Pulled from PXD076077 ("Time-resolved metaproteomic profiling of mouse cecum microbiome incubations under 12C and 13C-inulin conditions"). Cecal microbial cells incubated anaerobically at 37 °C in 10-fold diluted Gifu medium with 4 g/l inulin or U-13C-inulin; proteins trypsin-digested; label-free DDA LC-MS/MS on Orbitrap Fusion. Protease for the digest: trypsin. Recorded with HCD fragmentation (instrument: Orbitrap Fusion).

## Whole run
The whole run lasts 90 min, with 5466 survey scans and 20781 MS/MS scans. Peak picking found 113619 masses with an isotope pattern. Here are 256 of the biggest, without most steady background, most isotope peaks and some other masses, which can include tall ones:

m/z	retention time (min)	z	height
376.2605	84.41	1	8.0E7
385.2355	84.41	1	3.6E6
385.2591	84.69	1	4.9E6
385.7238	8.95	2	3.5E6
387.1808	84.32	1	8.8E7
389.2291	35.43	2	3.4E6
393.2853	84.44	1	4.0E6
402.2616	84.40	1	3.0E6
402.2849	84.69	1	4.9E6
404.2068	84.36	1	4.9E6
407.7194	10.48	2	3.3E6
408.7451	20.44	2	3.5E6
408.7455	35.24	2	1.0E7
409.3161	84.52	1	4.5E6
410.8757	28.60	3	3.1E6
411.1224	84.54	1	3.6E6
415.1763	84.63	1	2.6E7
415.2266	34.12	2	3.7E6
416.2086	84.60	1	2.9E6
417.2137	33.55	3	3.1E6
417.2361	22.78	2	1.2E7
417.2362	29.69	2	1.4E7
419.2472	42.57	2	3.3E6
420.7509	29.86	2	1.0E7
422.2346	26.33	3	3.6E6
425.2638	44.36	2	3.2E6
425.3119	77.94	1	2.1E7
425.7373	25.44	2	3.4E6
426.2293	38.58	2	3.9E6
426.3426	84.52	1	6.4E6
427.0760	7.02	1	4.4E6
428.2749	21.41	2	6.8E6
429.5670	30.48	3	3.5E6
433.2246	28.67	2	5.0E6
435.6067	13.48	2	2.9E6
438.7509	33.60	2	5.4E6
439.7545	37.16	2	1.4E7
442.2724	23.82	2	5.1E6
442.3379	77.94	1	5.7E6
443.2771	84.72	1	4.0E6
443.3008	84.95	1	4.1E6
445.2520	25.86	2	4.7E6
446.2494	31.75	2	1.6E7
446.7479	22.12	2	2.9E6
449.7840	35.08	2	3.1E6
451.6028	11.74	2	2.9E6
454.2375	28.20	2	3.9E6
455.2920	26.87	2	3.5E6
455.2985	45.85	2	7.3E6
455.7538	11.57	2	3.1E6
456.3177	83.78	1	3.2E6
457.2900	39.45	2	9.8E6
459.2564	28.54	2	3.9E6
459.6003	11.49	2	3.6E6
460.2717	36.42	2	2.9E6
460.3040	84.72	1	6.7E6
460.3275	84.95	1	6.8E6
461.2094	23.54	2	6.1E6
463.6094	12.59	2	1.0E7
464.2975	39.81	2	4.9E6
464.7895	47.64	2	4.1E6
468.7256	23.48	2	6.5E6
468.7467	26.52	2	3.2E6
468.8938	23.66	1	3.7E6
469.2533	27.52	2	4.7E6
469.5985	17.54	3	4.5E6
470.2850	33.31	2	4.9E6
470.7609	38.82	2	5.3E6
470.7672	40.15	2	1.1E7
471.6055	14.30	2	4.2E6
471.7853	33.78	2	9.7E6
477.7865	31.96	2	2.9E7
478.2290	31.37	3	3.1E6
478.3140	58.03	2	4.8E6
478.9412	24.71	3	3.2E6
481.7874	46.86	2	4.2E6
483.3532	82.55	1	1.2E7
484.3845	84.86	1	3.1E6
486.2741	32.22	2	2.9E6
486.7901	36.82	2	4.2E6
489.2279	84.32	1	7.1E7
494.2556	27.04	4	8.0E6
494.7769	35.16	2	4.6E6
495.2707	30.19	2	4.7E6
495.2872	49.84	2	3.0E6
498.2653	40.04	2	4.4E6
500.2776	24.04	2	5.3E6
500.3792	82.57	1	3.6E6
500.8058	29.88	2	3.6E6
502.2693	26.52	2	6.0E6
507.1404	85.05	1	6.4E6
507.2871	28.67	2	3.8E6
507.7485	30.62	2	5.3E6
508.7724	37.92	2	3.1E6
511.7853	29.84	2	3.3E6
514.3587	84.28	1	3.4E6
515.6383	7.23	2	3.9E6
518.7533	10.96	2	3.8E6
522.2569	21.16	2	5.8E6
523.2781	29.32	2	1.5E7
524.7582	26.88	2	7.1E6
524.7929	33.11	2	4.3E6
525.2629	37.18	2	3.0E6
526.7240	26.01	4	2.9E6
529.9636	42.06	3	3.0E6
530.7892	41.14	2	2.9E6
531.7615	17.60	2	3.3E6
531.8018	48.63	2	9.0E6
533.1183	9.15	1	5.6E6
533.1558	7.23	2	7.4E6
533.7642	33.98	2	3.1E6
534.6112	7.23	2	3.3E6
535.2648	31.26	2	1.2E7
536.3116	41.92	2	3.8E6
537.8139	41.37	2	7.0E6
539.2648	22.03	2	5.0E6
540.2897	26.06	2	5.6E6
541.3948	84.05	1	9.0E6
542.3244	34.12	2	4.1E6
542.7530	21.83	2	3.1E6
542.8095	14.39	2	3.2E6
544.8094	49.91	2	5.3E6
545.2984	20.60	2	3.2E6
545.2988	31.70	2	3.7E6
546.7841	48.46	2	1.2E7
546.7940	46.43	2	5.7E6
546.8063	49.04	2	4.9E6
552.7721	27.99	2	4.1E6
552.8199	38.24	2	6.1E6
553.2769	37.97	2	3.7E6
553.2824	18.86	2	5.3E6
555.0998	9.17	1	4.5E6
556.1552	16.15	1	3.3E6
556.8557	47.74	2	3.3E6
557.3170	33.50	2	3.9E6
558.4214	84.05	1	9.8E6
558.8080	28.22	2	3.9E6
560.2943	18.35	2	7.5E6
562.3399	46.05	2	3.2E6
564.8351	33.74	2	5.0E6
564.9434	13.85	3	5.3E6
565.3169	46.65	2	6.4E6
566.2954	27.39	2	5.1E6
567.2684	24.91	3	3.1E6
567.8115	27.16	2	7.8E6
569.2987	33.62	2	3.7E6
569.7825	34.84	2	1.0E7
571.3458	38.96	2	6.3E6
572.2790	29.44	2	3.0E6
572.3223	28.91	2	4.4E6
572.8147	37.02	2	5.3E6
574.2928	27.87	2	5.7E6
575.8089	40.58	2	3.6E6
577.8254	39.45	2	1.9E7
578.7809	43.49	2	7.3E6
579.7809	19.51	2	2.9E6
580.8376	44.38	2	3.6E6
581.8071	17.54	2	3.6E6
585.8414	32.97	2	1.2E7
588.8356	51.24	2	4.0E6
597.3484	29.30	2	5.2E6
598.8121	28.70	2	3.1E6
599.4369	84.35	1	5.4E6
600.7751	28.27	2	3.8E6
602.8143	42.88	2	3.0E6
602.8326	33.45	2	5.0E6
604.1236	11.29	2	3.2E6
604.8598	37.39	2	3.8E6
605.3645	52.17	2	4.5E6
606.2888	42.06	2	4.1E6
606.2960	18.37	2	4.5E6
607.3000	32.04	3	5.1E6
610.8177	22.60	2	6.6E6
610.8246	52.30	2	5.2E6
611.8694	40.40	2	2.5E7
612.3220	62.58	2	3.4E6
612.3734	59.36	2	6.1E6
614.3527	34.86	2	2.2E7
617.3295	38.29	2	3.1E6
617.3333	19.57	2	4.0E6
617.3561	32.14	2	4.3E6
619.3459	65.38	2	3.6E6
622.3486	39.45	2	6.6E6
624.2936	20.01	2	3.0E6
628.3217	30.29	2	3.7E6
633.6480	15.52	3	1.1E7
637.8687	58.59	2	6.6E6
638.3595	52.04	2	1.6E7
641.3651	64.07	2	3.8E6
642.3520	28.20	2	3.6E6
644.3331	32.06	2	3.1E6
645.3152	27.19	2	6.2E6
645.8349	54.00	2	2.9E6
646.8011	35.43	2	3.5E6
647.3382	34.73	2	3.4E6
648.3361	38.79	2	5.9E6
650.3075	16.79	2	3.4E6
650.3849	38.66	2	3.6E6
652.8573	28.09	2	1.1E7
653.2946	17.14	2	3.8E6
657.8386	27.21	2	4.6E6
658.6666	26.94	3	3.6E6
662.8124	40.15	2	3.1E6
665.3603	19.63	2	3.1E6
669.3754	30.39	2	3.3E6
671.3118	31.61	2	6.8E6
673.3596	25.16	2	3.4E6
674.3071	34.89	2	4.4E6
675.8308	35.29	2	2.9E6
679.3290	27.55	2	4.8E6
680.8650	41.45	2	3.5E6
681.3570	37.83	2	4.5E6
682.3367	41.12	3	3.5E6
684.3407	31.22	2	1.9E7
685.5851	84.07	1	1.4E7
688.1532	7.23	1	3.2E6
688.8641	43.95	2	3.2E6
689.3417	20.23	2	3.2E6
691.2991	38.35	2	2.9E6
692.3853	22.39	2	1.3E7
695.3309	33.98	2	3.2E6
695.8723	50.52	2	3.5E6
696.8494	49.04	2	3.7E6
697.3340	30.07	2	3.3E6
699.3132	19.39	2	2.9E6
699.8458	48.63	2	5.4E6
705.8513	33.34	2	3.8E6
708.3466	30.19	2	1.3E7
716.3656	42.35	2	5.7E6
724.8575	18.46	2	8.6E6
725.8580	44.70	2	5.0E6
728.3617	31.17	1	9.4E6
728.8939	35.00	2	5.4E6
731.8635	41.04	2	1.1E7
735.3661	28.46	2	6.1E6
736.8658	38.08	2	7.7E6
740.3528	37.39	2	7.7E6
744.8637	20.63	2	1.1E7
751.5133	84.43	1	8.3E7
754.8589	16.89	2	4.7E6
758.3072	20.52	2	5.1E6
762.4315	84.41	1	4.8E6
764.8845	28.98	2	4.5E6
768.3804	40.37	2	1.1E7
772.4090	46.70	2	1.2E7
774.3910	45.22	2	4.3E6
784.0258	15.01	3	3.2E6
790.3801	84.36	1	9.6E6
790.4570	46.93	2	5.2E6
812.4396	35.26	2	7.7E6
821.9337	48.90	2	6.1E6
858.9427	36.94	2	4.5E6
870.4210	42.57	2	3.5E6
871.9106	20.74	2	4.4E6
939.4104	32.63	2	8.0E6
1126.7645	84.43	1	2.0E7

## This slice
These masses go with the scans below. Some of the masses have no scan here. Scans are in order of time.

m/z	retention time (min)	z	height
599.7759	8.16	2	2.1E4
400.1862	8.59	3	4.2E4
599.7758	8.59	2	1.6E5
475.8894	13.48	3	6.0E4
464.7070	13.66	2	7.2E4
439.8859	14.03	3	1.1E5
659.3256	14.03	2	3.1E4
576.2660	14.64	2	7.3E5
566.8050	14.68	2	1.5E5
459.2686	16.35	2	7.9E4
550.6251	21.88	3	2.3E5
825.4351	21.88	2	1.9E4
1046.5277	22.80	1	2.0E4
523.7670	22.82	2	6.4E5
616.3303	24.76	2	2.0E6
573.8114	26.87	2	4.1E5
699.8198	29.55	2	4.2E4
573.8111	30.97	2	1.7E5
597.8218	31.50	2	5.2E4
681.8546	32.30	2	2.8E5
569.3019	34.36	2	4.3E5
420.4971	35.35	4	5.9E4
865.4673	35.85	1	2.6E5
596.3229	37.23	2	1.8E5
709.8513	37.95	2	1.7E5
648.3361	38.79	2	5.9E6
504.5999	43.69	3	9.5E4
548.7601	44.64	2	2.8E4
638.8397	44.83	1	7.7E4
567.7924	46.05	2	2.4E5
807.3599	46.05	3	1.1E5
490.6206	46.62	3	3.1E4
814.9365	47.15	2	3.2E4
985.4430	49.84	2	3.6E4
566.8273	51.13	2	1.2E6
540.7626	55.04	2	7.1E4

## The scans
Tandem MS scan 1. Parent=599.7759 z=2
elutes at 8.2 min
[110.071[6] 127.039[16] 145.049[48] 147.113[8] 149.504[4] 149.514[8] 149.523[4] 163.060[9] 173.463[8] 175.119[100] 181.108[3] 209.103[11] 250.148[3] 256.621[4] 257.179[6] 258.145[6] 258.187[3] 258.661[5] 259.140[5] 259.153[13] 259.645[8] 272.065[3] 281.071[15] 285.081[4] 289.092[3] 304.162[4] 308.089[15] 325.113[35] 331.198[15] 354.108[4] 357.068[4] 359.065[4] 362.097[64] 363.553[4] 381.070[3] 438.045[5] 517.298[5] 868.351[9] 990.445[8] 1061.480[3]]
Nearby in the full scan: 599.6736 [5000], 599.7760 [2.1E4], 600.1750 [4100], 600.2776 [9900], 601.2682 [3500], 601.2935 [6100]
ID: HAGSNGAASDPSK
P(correct): 90%
Competing matches: -
Matched peaks:
331.198  y3
209.103  b2
868.351  b10
147.113  y1
990.445  y11
110.071  imm H
181.108  a2
1061.480  y12

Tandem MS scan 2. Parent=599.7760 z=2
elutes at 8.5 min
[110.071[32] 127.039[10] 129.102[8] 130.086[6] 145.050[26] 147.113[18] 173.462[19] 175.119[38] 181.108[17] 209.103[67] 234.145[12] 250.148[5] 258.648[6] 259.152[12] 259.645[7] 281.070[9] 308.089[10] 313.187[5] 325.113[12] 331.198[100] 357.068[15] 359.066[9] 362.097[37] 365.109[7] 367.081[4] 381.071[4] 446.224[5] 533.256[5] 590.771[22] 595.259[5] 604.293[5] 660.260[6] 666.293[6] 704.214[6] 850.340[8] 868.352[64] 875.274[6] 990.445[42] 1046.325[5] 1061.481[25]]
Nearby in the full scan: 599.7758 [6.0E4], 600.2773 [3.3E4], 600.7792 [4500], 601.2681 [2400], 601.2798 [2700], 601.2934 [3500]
Same precursor as scan 1 and at about the same time. Shared peaks include that scan's b2, b10, y1, y3, y11 and y12.
ID: HAGSNGAASDPSK
P(correct): 99%
Competing matches: -
Matched peaks:
331.198  y3
209.103  b2
868.352  b10
990.445  y11
110.071  imm H
1061.481  y12
590.771  p-H2O++
147.113  y1
181.108  a2
234.145  y2
850.340  b10-H2O
129.102  y1-H2O
130.086  y1-NH3
666.293  b8
595.259  b7
446.224  y4
313.187  y3-H2O
533.256  y5
604.293  y6

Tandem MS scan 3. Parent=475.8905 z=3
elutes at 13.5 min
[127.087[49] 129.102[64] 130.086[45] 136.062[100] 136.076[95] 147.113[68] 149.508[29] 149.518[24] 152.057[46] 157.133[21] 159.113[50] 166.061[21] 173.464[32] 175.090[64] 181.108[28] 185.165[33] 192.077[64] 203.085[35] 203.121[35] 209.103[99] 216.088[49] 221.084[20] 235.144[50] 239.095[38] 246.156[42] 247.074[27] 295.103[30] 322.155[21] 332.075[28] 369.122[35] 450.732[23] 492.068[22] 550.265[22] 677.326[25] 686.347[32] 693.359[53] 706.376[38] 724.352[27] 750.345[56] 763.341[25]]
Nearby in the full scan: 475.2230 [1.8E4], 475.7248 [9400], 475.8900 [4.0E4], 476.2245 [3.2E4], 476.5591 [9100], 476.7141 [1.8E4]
ID: AHMDAPGHADYIK
P(correct): 75%
Competing matches: -
Matched peaks:
209.103  b2
136.076  imm Y
147.113  y1
129.102  y1-H2O
130.086  y1-NH3
181.108  a2
450.732  y8++

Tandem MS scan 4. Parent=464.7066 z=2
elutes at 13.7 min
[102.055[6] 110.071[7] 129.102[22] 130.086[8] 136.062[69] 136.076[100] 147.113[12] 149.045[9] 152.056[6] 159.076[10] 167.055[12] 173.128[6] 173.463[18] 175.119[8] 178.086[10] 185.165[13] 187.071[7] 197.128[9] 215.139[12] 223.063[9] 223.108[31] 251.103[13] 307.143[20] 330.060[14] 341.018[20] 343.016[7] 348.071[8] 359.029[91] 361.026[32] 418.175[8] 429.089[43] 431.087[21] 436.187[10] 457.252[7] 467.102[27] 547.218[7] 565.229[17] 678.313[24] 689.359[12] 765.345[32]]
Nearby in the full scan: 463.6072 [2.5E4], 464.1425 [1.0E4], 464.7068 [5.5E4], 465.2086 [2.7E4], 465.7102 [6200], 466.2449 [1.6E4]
ID: YSIEEC(cam)K
P(correct): 98%
Competing matches: -
Matched peaks:
136.076  imm Y
765.345  y6
223.108  a2
678.313  y5
129.102  y1-H2O
307.143  y2
565.229  y4
251.103  b2
147.113  y1
436.187  y3
130.086  y1-NH3
418.175  y3-H2O
547.218  y4-H2O
102.055  imm E

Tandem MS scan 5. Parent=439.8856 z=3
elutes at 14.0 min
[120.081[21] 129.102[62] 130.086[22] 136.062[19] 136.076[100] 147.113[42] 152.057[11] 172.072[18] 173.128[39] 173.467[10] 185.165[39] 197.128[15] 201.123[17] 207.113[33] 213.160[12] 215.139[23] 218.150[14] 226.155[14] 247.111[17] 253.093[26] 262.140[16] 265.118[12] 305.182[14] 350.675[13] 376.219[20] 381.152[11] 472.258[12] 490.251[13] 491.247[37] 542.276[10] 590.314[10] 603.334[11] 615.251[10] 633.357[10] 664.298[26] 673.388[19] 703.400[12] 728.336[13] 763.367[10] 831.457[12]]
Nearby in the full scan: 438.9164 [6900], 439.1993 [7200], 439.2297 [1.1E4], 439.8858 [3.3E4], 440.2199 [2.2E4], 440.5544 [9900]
ID: AYDHQLVDASAK
P(correct): 99%
Competing matches: -
Matched peaks:
136.076  imm Y
129.102  y1-H2O
147.113  y1
185.165  internal-LV-CO
491.247  y5
207.113  a2
253.093  internal-DH
130.086  y1-NH3
376.219  y4
201.123  y2-NH3
305.182  y3
218.150  y2
728.336  b6
213.160  internal-LV
831.457  y8
703.400  y7
381.152  internal-DHQ
542.276  y10++
590.314  y6
615.251  b5

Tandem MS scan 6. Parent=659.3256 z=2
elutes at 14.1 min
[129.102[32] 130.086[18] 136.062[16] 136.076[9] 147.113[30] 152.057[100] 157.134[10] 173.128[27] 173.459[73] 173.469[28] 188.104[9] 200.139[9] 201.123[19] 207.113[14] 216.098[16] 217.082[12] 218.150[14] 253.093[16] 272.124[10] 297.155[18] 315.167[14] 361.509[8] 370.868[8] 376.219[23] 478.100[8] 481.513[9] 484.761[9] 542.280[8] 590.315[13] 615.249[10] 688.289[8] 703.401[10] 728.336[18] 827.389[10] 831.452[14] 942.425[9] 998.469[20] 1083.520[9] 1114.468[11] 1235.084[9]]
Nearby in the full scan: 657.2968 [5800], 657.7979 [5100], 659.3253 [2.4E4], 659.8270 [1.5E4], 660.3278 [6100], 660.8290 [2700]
The same neutral mass as scan 5, at another charge and at about the same time. Recurring here: that scan's b6, y1, y2, y4, y6, y7, y8 and y10++.
ID: AYDHQLVDASAK
P(correct): 99%
Competing matches: -
Matched peaks:
129.102  y1-H2O
147.113  y1
376.219  y4
201.123  y2-NH3
728.336  b6
130.086  y1-NH3
207.113  a2
831.452  y8
218.150  y2
590.315  y6
615.249  b5
703.401  y7
827.389  b7
484.761  y9++
200.139  y2-H2O
942.425  b8
136.076  imm Y
542.280  y10++

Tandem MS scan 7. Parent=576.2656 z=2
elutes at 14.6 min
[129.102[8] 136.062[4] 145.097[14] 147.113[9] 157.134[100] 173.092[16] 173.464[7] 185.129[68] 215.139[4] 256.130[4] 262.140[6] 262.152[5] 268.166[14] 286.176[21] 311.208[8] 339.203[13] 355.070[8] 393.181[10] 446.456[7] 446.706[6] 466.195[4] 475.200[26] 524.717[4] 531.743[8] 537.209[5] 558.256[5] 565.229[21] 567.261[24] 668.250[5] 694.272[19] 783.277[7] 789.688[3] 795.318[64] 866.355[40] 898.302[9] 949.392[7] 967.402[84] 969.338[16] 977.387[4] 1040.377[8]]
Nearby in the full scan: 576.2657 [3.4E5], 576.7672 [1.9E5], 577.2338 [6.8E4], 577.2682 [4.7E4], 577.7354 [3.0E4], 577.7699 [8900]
ID: not identified

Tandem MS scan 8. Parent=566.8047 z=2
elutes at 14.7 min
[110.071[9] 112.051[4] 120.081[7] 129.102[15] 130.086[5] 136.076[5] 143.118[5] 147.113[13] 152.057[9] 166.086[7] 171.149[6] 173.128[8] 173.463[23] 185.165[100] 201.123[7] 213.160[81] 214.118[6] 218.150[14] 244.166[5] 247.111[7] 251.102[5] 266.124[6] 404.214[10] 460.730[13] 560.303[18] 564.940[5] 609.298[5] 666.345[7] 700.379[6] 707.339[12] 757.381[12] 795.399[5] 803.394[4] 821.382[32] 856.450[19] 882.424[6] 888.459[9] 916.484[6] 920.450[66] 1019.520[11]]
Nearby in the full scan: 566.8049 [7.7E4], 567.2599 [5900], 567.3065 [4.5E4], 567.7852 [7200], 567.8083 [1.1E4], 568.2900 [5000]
ID: no reliable match

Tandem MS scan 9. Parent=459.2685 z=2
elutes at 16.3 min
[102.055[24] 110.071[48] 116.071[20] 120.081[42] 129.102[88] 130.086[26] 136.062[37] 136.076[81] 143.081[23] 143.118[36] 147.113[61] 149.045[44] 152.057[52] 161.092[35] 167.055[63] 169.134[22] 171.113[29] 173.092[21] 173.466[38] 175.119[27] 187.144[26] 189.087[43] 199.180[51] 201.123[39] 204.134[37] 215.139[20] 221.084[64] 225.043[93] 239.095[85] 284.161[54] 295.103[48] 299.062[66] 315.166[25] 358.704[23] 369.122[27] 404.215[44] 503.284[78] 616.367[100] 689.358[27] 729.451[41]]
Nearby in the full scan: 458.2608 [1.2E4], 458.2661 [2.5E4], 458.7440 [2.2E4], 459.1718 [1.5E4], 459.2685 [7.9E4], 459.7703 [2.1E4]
ID: STILVAEGK
P(correct): 99%
Competing matches: -
Matched peaks:
616.367  y6
129.102  y1-H2O
503.284  y5
147.113  y1
284.161  b3-H2O
404.215  y4
189.087  b2
729.451  y7
204.134  y2
161.092  a2
130.086  y1-NH3
315.166  y3-H2O
102.055  imm E

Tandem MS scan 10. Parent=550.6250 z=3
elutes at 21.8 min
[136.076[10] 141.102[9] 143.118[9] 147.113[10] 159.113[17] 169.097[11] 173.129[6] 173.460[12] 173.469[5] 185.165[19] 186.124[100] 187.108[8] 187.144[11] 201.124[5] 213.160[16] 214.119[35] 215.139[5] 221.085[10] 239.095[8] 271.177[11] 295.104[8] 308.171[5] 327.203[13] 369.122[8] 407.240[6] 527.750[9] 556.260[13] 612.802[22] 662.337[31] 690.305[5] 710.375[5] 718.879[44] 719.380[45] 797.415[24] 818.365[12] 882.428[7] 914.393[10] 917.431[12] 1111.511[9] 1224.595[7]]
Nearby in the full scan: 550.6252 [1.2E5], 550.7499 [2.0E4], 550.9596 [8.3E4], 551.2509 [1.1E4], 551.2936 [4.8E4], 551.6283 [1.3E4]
ID: NVIVLGHVQDENGQK
P(correct): 99%
Competing matches: -
Matched peaks:
186.124  a2
719.380  y13++ M+1
718.879  y13++
214.119  b2
662.337  y12++
612.802  y11++
185.165  internal-VI-CO
213.160  internal-VI
327.203  b3
556.260  y10++
917.431  y8
818.365  y7
147.113  y1
1111.511  y10
527.750  y9++
1224.595  y11
407.240  internal-VLGH
308.171  internal-LGH
690.305  y6

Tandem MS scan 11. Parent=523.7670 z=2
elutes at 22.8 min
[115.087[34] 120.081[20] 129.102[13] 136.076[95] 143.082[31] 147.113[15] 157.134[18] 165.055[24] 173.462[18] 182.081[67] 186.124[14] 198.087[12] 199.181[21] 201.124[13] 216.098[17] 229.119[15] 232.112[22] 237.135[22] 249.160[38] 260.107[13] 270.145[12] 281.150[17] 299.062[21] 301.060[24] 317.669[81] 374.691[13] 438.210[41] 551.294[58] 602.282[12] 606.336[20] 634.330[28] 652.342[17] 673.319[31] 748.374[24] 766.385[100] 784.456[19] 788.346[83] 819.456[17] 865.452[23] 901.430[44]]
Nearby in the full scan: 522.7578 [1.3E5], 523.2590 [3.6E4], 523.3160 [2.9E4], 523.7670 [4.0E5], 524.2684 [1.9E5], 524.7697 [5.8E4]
ID: HVSNITNVY
P(correct): 99%
Competing matches: -
Matched peaks:
766.385  b7
136.076  imm Y
317.669  b6-H2O++
182.081  y1
551.294  b5
438.210  b4
634.330  b6-H2O
748.374  b7-H2O
865.452  b8
237.135  b2
281.150  y2
652.342  b6
216.098  internal-TN
374.691  b7-H2O++
198.087  internal-TN-H2O

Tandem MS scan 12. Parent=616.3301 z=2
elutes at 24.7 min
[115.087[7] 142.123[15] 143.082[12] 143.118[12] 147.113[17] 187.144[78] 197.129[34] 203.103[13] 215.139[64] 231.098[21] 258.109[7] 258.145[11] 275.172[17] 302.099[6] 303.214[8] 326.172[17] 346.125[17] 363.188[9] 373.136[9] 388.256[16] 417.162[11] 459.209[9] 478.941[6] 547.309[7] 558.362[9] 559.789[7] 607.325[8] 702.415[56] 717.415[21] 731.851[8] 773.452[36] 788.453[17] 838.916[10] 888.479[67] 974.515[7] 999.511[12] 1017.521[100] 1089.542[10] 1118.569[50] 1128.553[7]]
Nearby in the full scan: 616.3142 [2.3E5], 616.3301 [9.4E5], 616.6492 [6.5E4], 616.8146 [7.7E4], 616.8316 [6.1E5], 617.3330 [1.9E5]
ID: ITEDASGGLLQK
P(correct): 99%
Competing matches: -
Matched peaks:
1017.521  y10
187.144  a2
888.479  y9
215.139  b2
702.415  y7
1118.569  y11
773.452  y8
197.129  b2-H2O
231.098  internal-TE
346.125  internal-TED
147.113  y1
326.172  b3-H2O
275.172  y2
388.256  y3
203.103  internal-TE-CO
999.511  y10-H2O
417.162  internal-TEDA
258.145  y2-NH3
558.362  y5
459.209  b4
607.325  p-H2O++
559.789  y11++
Probable co-eluting peptide: AADDAAGLAISEK [z=2] - b2 143.082, b3 258.109, y3 363.188, b4 373.136, y5 547.309, y7 717.415, y8 788.453, y10 974.515, y11 1089.542

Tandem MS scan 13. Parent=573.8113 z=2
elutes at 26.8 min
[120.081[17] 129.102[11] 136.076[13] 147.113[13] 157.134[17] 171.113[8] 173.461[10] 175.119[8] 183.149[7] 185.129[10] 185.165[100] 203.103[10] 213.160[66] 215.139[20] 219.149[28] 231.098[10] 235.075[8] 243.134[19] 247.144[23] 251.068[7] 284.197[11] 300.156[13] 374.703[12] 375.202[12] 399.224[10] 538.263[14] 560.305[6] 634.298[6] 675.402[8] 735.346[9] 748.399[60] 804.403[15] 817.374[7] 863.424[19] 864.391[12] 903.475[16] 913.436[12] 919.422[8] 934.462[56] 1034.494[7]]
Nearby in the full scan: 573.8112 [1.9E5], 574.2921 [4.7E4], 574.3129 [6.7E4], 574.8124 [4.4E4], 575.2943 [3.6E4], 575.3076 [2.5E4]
ID: VLADPIYNNK
P(correct): 50%
Competing matches: VLADPLYNNK (50%)
Matched peaks for the leading candidate:
185.165  a2
213.160  b2
748.399  y6
934.462  y8
863.424  y7
157.134  internal-LA-CO
538.263  y4
147.113  y1
136.076  imm Y
300.156  internal-LAD
375.202  y3
374.703  y6++
284.197  b3
129.102  y1-H2O
399.224  b4
185.129  internal-LA

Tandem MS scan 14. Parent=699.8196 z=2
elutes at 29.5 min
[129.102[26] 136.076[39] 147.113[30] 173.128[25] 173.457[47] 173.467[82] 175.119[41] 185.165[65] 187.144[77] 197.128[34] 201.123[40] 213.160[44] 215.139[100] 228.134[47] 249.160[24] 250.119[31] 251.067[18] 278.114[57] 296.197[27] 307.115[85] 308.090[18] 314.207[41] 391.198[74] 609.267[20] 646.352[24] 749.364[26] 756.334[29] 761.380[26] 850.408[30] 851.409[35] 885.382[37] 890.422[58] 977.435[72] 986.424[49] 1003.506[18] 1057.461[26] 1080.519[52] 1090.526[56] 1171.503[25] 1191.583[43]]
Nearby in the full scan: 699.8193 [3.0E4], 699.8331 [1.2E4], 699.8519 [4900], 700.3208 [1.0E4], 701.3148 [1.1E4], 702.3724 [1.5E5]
ID: LNNATEFMSSER
P(correct): 99%
Competing matches: -
Matched peaks:
391.198  y3
986.424  y8
228.134  b2
175.119  y1
885.382  y7
756.334  y6
1057.461  y9
1171.503  y10
609.267  y5

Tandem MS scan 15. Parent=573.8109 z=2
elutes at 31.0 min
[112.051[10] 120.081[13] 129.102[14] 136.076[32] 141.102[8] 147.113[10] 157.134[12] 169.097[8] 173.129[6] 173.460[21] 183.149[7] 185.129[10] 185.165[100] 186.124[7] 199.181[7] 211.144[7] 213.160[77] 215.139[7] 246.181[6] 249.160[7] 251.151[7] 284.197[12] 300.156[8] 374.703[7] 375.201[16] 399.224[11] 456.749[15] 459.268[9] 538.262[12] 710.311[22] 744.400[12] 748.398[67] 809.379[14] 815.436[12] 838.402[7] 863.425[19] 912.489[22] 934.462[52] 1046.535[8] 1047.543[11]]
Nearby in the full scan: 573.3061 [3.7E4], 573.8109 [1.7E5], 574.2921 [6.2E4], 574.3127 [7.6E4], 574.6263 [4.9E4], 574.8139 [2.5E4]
ID: VLADPIYNNK
P(correct): 50%
Competing matches: VLADPLYNNK (50%)
Matched peaks for the leading candidate:
185.165  a2
213.160  b2
748.398  y6
934.462  y8
136.076  imm Y
863.425  y7
375.201  y3
129.102  y1-H2O
538.262  y4
284.197  b3
157.134  internal-LA-CO
1047.543  y9
399.224  b4
185.129  internal-LA
147.113  y1
300.156  internal-LAD
374.703  y6++
183.149  internal-PI-CO
211.144  internal-PI

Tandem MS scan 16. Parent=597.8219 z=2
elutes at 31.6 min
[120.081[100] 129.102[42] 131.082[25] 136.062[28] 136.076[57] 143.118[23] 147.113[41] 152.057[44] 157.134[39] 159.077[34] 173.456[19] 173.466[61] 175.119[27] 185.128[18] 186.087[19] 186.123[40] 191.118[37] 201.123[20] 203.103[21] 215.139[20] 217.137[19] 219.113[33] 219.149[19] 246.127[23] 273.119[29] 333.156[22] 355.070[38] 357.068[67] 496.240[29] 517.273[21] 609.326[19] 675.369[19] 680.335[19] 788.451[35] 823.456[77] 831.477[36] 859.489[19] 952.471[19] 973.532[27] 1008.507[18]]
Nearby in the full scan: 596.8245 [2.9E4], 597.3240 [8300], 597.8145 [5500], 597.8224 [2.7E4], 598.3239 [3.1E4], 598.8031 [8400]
ID: SANVTLIGYEK
P(correct): 99%
Competing matches: -
Matched peaks:
823.456  y7
136.076  imm Y
129.102  y1-H2O
147.113  y1
159.077  b2
273.119  b3
496.240  y4
131.082  a2
609.326  y5

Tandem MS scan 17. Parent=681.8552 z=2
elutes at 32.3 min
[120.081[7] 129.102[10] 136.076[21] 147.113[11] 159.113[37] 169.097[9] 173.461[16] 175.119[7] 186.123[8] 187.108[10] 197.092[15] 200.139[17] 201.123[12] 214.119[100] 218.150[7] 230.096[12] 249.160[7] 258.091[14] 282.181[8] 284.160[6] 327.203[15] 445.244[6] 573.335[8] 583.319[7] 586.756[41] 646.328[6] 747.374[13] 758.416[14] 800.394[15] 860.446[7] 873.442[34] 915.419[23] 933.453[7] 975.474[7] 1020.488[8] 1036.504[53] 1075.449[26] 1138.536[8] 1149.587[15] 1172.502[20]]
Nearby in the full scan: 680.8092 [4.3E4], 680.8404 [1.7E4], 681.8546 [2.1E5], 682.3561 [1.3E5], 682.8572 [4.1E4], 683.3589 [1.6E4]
ID: VNIYDNANQLAK
P(correct): 99%
Competing matches: -
Matched peaks:
214.119  b2
1036.504  y9
873.442  y8
136.076  imm Y
200.139  y2-H2O
197.092  b2-NH3
1149.587  y10
327.203  b3
758.416  y7
201.123  y2-NH3
147.113  y1
129.102  y1-H2O
186.123  a2
573.335  y5
218.150  y2

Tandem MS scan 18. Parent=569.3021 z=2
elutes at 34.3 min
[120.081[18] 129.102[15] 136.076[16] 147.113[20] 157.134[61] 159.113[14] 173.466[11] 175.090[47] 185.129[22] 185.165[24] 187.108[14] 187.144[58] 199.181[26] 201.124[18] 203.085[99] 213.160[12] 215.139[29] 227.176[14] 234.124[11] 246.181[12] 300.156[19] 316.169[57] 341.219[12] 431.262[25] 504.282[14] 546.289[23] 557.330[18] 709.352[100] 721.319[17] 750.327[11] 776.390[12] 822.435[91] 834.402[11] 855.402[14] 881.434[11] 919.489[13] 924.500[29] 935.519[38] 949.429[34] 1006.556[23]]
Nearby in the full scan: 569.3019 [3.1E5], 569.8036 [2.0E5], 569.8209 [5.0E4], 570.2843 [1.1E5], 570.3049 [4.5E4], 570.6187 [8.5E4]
ID: MAIIYDGQVK
P(correct): 99%
Competing matches: -
Matched peaks:
709.352  y6
203.085  b2
822.435  y7
157.134  internal-AI-CO
316.169  b3
175.090  a2
935.519  y8
199.181  internal-II-CO
431.262  y4
546.289  y5
1006.556  y9
185.129  internal-AI
147.113  y1
136.076  imm Y
129.102  y1-H2O
227.176  internal-II
246.181  y2

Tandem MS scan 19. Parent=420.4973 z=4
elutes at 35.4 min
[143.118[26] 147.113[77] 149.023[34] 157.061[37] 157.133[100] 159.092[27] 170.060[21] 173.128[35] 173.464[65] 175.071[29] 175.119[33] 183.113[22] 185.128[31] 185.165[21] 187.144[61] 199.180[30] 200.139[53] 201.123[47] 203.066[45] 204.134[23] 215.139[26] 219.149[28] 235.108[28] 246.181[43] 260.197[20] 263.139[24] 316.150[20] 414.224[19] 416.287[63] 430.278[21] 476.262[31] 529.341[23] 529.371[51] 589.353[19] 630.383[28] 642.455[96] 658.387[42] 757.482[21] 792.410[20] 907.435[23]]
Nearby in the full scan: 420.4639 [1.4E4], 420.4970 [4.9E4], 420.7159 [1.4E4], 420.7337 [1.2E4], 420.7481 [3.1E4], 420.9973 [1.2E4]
ID: INISIHTAKPGMVIGK
P(correct): 60%
Competing matches: -
Matched peaks:
147.113  y1
416.287  y4
200.139  a2
204.134  y2

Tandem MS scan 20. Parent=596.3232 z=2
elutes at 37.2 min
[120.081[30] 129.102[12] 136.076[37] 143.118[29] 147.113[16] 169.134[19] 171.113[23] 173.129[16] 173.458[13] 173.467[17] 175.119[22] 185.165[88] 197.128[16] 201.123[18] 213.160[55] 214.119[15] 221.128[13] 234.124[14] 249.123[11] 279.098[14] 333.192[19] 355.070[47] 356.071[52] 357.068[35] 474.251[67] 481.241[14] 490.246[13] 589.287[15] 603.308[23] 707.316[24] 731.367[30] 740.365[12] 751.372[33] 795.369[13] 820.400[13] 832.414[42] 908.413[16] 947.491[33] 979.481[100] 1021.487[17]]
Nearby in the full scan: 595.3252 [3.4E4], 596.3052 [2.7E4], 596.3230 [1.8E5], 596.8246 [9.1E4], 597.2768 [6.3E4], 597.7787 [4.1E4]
ID: LVFTQEAIDR
P(correct): 99%
Competing matches: -
Matched peaks:
979.481  y8
185.165  a2
213.160  b2
832.414  y7
120.081  imm F
731.367  y6
603.308  y5
175.119  y1
481.241  y8-H2O++
490.246  y8++

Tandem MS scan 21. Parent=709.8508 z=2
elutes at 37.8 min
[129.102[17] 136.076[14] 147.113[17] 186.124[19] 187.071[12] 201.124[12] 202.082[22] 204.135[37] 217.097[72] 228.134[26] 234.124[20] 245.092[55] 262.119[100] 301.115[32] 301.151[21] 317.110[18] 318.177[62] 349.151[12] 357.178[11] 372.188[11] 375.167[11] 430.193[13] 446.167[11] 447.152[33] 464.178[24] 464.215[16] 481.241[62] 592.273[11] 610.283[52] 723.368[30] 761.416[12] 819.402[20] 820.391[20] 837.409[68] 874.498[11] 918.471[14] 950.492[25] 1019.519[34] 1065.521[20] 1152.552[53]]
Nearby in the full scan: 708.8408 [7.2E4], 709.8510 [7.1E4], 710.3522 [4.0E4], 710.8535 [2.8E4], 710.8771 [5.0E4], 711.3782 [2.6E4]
ID: GENVTVDGINAAMK
P(correct): 90%
Competing matches: -
Matched peaks:
1019.519  y10
301.115  b3
819.402  y8
129.102  y1-H2O
147.113  y1
918.471  y9
187.071  b2

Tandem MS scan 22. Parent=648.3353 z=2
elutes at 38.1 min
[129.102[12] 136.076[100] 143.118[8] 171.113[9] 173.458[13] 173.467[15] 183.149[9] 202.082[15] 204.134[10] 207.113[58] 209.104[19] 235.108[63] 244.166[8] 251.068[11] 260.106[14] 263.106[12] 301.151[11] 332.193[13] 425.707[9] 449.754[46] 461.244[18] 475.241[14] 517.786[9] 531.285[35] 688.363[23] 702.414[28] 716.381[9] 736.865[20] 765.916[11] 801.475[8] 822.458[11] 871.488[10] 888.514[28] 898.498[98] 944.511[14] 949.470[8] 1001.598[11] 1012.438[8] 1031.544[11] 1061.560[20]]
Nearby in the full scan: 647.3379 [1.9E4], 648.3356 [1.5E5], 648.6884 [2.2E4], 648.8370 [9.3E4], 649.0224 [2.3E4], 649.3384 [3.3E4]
ID: no confident match

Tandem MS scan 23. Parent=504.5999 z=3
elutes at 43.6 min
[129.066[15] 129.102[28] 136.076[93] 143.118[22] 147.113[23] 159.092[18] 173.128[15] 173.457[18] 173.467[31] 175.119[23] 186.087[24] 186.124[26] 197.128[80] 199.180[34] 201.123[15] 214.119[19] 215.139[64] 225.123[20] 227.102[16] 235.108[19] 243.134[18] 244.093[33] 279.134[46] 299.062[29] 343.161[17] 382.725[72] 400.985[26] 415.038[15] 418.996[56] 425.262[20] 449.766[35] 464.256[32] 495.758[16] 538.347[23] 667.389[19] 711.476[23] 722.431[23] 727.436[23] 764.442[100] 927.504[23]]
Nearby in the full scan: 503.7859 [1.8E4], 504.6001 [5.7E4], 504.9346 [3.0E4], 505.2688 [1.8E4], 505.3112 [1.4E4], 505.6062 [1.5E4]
ID: EIENVYPEILHR
P(correct): 99%
Competing matches: -
Matched peaks:
764.442  y6
136.076  imm Y
382.725  y6++
215.139  a2
244.093  internal-EN
464.256  y7++
186.124  internal-NV-CO
538.347  y4
175.119  y1
927.504  y7
425.262  y3
225.123  b2-H2O
214.119  internal-NV
667.389  y5
243.134  b2
343.161  internal-ENV
227.102  internal-PE

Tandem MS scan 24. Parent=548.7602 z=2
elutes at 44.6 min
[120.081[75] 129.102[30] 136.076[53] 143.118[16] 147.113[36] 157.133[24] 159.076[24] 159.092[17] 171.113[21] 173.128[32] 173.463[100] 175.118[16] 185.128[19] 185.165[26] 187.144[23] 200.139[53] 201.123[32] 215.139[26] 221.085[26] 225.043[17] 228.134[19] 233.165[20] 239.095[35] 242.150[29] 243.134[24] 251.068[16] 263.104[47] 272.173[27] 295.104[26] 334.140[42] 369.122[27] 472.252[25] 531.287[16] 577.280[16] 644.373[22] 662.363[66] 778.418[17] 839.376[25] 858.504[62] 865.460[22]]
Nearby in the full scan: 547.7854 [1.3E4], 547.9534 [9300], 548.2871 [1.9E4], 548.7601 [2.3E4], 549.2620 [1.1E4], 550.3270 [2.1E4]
ID: TGVDFWKPM(ox)
P(correct): 65%
Competing matches: -
Matched peaks:
120.081  imm F
263.104  y2
839.376  y6
159.076  b2
159.092  imm W
577.280  y4

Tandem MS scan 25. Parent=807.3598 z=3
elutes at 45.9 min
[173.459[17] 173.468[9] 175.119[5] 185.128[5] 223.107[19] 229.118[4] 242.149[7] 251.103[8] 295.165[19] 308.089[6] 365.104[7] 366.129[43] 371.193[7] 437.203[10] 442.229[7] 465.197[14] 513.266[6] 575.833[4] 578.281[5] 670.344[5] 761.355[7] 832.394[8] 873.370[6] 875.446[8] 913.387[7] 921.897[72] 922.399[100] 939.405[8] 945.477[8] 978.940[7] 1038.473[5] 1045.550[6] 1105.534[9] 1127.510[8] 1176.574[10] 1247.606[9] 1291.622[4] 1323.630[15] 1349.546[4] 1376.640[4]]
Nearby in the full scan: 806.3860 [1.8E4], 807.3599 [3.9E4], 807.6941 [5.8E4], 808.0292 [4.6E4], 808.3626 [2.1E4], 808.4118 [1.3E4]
ID: SYDVLPPAIDDDNEYSQAHDR
P(correct): 90%
Competing matches: -
Matched peaks:
922.399  y16++ M+1
921.897  y16++
366.129  b3
223.107  a2
465.197  b4
437.203  a4
251.103  b2
913.387  y16-NH3++
873.370  y15++
578.281  b5
175.119  y1
1349.546  y11

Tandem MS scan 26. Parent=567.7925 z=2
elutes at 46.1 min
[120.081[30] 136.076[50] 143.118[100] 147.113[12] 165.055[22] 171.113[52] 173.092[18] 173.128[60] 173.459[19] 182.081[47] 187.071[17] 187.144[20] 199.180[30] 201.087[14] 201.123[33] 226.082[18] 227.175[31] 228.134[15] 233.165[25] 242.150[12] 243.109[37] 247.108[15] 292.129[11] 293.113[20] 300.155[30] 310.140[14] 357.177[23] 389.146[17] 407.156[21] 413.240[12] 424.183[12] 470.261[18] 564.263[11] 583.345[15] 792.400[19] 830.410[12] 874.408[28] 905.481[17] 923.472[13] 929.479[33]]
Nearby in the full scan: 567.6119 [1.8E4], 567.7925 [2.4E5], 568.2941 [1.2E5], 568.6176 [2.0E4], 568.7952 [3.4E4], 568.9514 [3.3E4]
ID: AVGELLQNQY
P(correct): 99%
Competing matches: -
Matched peaks:
143.118  a2
171.113  b2
136.076  imm Y
182.081  y1
300.155  internal-GEL
357.177  b4
407.156  y3-NH3
293.113  y2-NH3
470.261  b5
228.134  b3
583.345  b6
310.140  y2
424.183  y3
413.240  internal-GELL
292.129  y2-H2O

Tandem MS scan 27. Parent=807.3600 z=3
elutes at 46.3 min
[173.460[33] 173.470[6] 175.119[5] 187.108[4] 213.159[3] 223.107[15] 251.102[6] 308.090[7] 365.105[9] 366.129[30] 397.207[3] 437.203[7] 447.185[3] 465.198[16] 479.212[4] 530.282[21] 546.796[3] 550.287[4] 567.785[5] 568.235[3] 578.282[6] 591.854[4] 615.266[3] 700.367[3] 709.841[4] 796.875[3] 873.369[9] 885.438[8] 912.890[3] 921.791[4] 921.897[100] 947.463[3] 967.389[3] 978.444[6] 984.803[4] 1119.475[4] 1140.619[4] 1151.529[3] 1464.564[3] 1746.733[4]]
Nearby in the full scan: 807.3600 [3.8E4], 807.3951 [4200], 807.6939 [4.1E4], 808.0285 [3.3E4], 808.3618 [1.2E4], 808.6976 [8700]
Same precursor as scan 25 and at about the same time. The peaks in common include that scan's b2, b3, b4, b5, y1, y15++ and y16++.
ID: SYDVLPPAIDDDNEYSQAHDR
P(correct): 90%
Competing matches: -
Matched peaks:
921.897  y16++
366.129  b3
465.198  b4
223.107  a2
873.369  y15++
437.203  a4
578.282  b5
251.102  b2
978.444  y17++
175.119  y1
1119.475  y9
550.287  a5
912.890  y16-H2O++
397.207  internal-PAID
447.185  b4-H2O
213.159  internal-VL
1464.564  y12

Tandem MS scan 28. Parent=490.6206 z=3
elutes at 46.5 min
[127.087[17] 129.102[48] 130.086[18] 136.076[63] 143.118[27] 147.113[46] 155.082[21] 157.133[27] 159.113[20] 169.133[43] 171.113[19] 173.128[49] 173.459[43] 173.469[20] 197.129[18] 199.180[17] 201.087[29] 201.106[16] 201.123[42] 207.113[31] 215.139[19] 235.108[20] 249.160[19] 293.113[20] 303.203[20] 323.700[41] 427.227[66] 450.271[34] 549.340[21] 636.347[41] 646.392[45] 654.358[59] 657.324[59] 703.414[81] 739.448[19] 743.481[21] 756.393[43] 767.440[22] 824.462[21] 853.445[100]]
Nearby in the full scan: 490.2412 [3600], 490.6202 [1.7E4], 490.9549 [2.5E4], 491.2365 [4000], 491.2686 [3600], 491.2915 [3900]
ID: ALREPSLGPVFGVK
P(correct): 99%
Competing matches: -
Matched peaks:
703.414  y7
654.358  b6
129.102  y1-H2O
147.113  y1
646.392  y6
323.700  y6++
636.347  b6-H2O
450.271  y4
157.133  a2
767.440  b7
824.462  b8
549.340  y5
303.203  y3
739.448  a7
130.086  y1-NH3

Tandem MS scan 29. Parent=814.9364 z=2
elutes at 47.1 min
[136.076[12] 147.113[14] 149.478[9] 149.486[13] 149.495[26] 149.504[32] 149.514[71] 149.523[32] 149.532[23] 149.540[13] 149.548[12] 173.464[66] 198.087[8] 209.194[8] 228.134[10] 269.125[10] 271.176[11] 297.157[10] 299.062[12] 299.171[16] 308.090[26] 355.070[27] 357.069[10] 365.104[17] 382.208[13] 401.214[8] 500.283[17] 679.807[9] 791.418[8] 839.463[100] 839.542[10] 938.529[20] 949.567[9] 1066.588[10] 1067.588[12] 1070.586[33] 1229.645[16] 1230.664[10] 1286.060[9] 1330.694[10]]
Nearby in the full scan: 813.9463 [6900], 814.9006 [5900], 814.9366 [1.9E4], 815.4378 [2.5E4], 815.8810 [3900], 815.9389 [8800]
ID: IGGATYQVPIEVRPE
P(correct): 99%
Competing matches: -
Matched peaks:
839.463  y7
938.529  y8
500.283  y4
299.171  b4
1229.645  y10
382.208  b5-H2O
1067.588  y9 M+1
136.076  imm Y
271.176  a4
1330.694  y11
228.134  b3
1066.588  y9
401.214  y3

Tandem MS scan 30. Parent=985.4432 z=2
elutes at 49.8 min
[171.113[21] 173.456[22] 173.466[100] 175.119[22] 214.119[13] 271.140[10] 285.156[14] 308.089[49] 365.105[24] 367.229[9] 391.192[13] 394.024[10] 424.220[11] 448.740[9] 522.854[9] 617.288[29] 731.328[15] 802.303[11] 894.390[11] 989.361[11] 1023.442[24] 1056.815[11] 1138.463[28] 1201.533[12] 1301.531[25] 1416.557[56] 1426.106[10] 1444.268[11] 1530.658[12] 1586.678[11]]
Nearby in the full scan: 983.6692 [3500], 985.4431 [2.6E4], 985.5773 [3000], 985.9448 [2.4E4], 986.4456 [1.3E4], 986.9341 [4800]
ID: GIVNGIDYDEYNPETDR
P(correct): 99%
Competing matches: -
Matched peaks:
1416.557  y11
617.288  y5
1138.463  y9
1301.531  y10
1023.442  y8
175.119  y1
171.113  b2
731.328  y6
285.156  internal-NGI
214.119  internal-VN
391.192  y3
1586.678  y13
894.390  y7
424.220  b5-NH3
271.140  internal-VNG

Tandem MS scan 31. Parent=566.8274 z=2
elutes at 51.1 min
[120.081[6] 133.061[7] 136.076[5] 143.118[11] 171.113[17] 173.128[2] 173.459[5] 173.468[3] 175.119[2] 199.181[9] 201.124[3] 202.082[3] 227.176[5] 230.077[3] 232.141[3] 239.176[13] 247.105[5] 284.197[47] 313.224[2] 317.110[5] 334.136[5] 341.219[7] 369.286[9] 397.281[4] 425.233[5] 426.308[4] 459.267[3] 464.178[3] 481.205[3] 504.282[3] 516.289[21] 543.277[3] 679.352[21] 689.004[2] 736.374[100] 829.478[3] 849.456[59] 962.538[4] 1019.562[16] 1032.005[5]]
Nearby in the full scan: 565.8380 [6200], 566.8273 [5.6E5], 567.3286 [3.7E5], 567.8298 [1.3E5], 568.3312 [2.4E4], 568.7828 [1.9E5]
ID: IGILGYGNLGR
P(correct): 99%
Competing matches: -
Matched peaks:
736.374  y7
849.456  y8
284.197  b3
679.352  y6
516.289  y5
171.113  b2
1019.562  y10
143.118  a2
369.286  a4
199.181  internal-IL-CO
341.219  internal-GILG
425.233  y8++
227.176  internal-IL
136.076  imm Y
397.281  b4
962.538  y9
232.141  y2
459.267  y4
175.119  y1

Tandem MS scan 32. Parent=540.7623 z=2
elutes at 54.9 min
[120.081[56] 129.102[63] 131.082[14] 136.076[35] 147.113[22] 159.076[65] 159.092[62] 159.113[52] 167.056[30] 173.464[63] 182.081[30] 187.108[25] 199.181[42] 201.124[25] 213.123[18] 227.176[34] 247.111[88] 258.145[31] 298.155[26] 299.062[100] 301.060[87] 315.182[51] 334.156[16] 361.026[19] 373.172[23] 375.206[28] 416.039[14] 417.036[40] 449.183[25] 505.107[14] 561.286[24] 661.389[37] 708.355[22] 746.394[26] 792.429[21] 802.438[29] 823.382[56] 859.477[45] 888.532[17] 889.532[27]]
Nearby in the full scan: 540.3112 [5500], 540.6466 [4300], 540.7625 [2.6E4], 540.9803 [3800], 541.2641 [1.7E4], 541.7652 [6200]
ID: TGVDFWKPM
P(correct): 99%
Competing matches: -
Matched peaks:
247.111  y2
159.076  b2
159.092  imm W
823.382  y6
120.081  imm F
258.145  b3
375.206  y3
449.183  internal-DFW
561.286  y4
373.172  b4
708.355  y5
131.082  a2

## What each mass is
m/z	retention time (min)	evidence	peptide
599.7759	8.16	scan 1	HAGSNGAASDPSK
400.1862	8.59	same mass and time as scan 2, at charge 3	HAGSNGAASDPSK
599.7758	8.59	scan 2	HAGSNGAASDPSK
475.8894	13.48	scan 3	AHMDAPGHADYIK (uncertain)
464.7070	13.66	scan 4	YSIEEC(cam)K
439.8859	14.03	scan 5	AYDHQLVDASAK
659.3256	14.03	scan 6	AYDHQLVDASAK
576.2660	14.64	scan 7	unknown
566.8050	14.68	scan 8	unknown
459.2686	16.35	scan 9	STILVAEGK
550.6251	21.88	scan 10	NVIVLGHVQDENGQK
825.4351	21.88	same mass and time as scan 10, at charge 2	NVIVLGHVQDENGQK
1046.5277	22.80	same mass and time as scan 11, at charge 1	HVSNITNVY
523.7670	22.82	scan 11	HVSNITNVY
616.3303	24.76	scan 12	ITEDASGGLLQK
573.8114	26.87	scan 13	VLADPIYNNK (I or L uncertain)
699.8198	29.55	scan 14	LNNATEFMSSER
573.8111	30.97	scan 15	VLADPIYNNK (I or L uncertain)
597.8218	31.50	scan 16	SANVTLIGYEK
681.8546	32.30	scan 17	VNIYDNANQLAK
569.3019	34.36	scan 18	MAIIYDGQVK
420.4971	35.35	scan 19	INISIHTAKPGMVIGK (uncertain)
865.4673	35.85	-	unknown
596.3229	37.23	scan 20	LVFTQEAIDR
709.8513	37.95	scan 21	GENVTVDGINAAMK
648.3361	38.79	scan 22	unknown
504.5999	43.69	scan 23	EIENVYPEILHR
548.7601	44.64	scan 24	TGVDFWKPM(ox) (uncertain)
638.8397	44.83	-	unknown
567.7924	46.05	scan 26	AVGELLQNQY
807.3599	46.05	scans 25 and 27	SYDVLPPAIDDDNEYSQAHDR
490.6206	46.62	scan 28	ALREPSLGPVFGVK
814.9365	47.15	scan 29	IGGATYQVPIEVRPE
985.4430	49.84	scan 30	GIVNGIDYDEYNPETDR
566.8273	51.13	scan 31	IGILGYGNLGR
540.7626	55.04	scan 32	TGVDFWKPM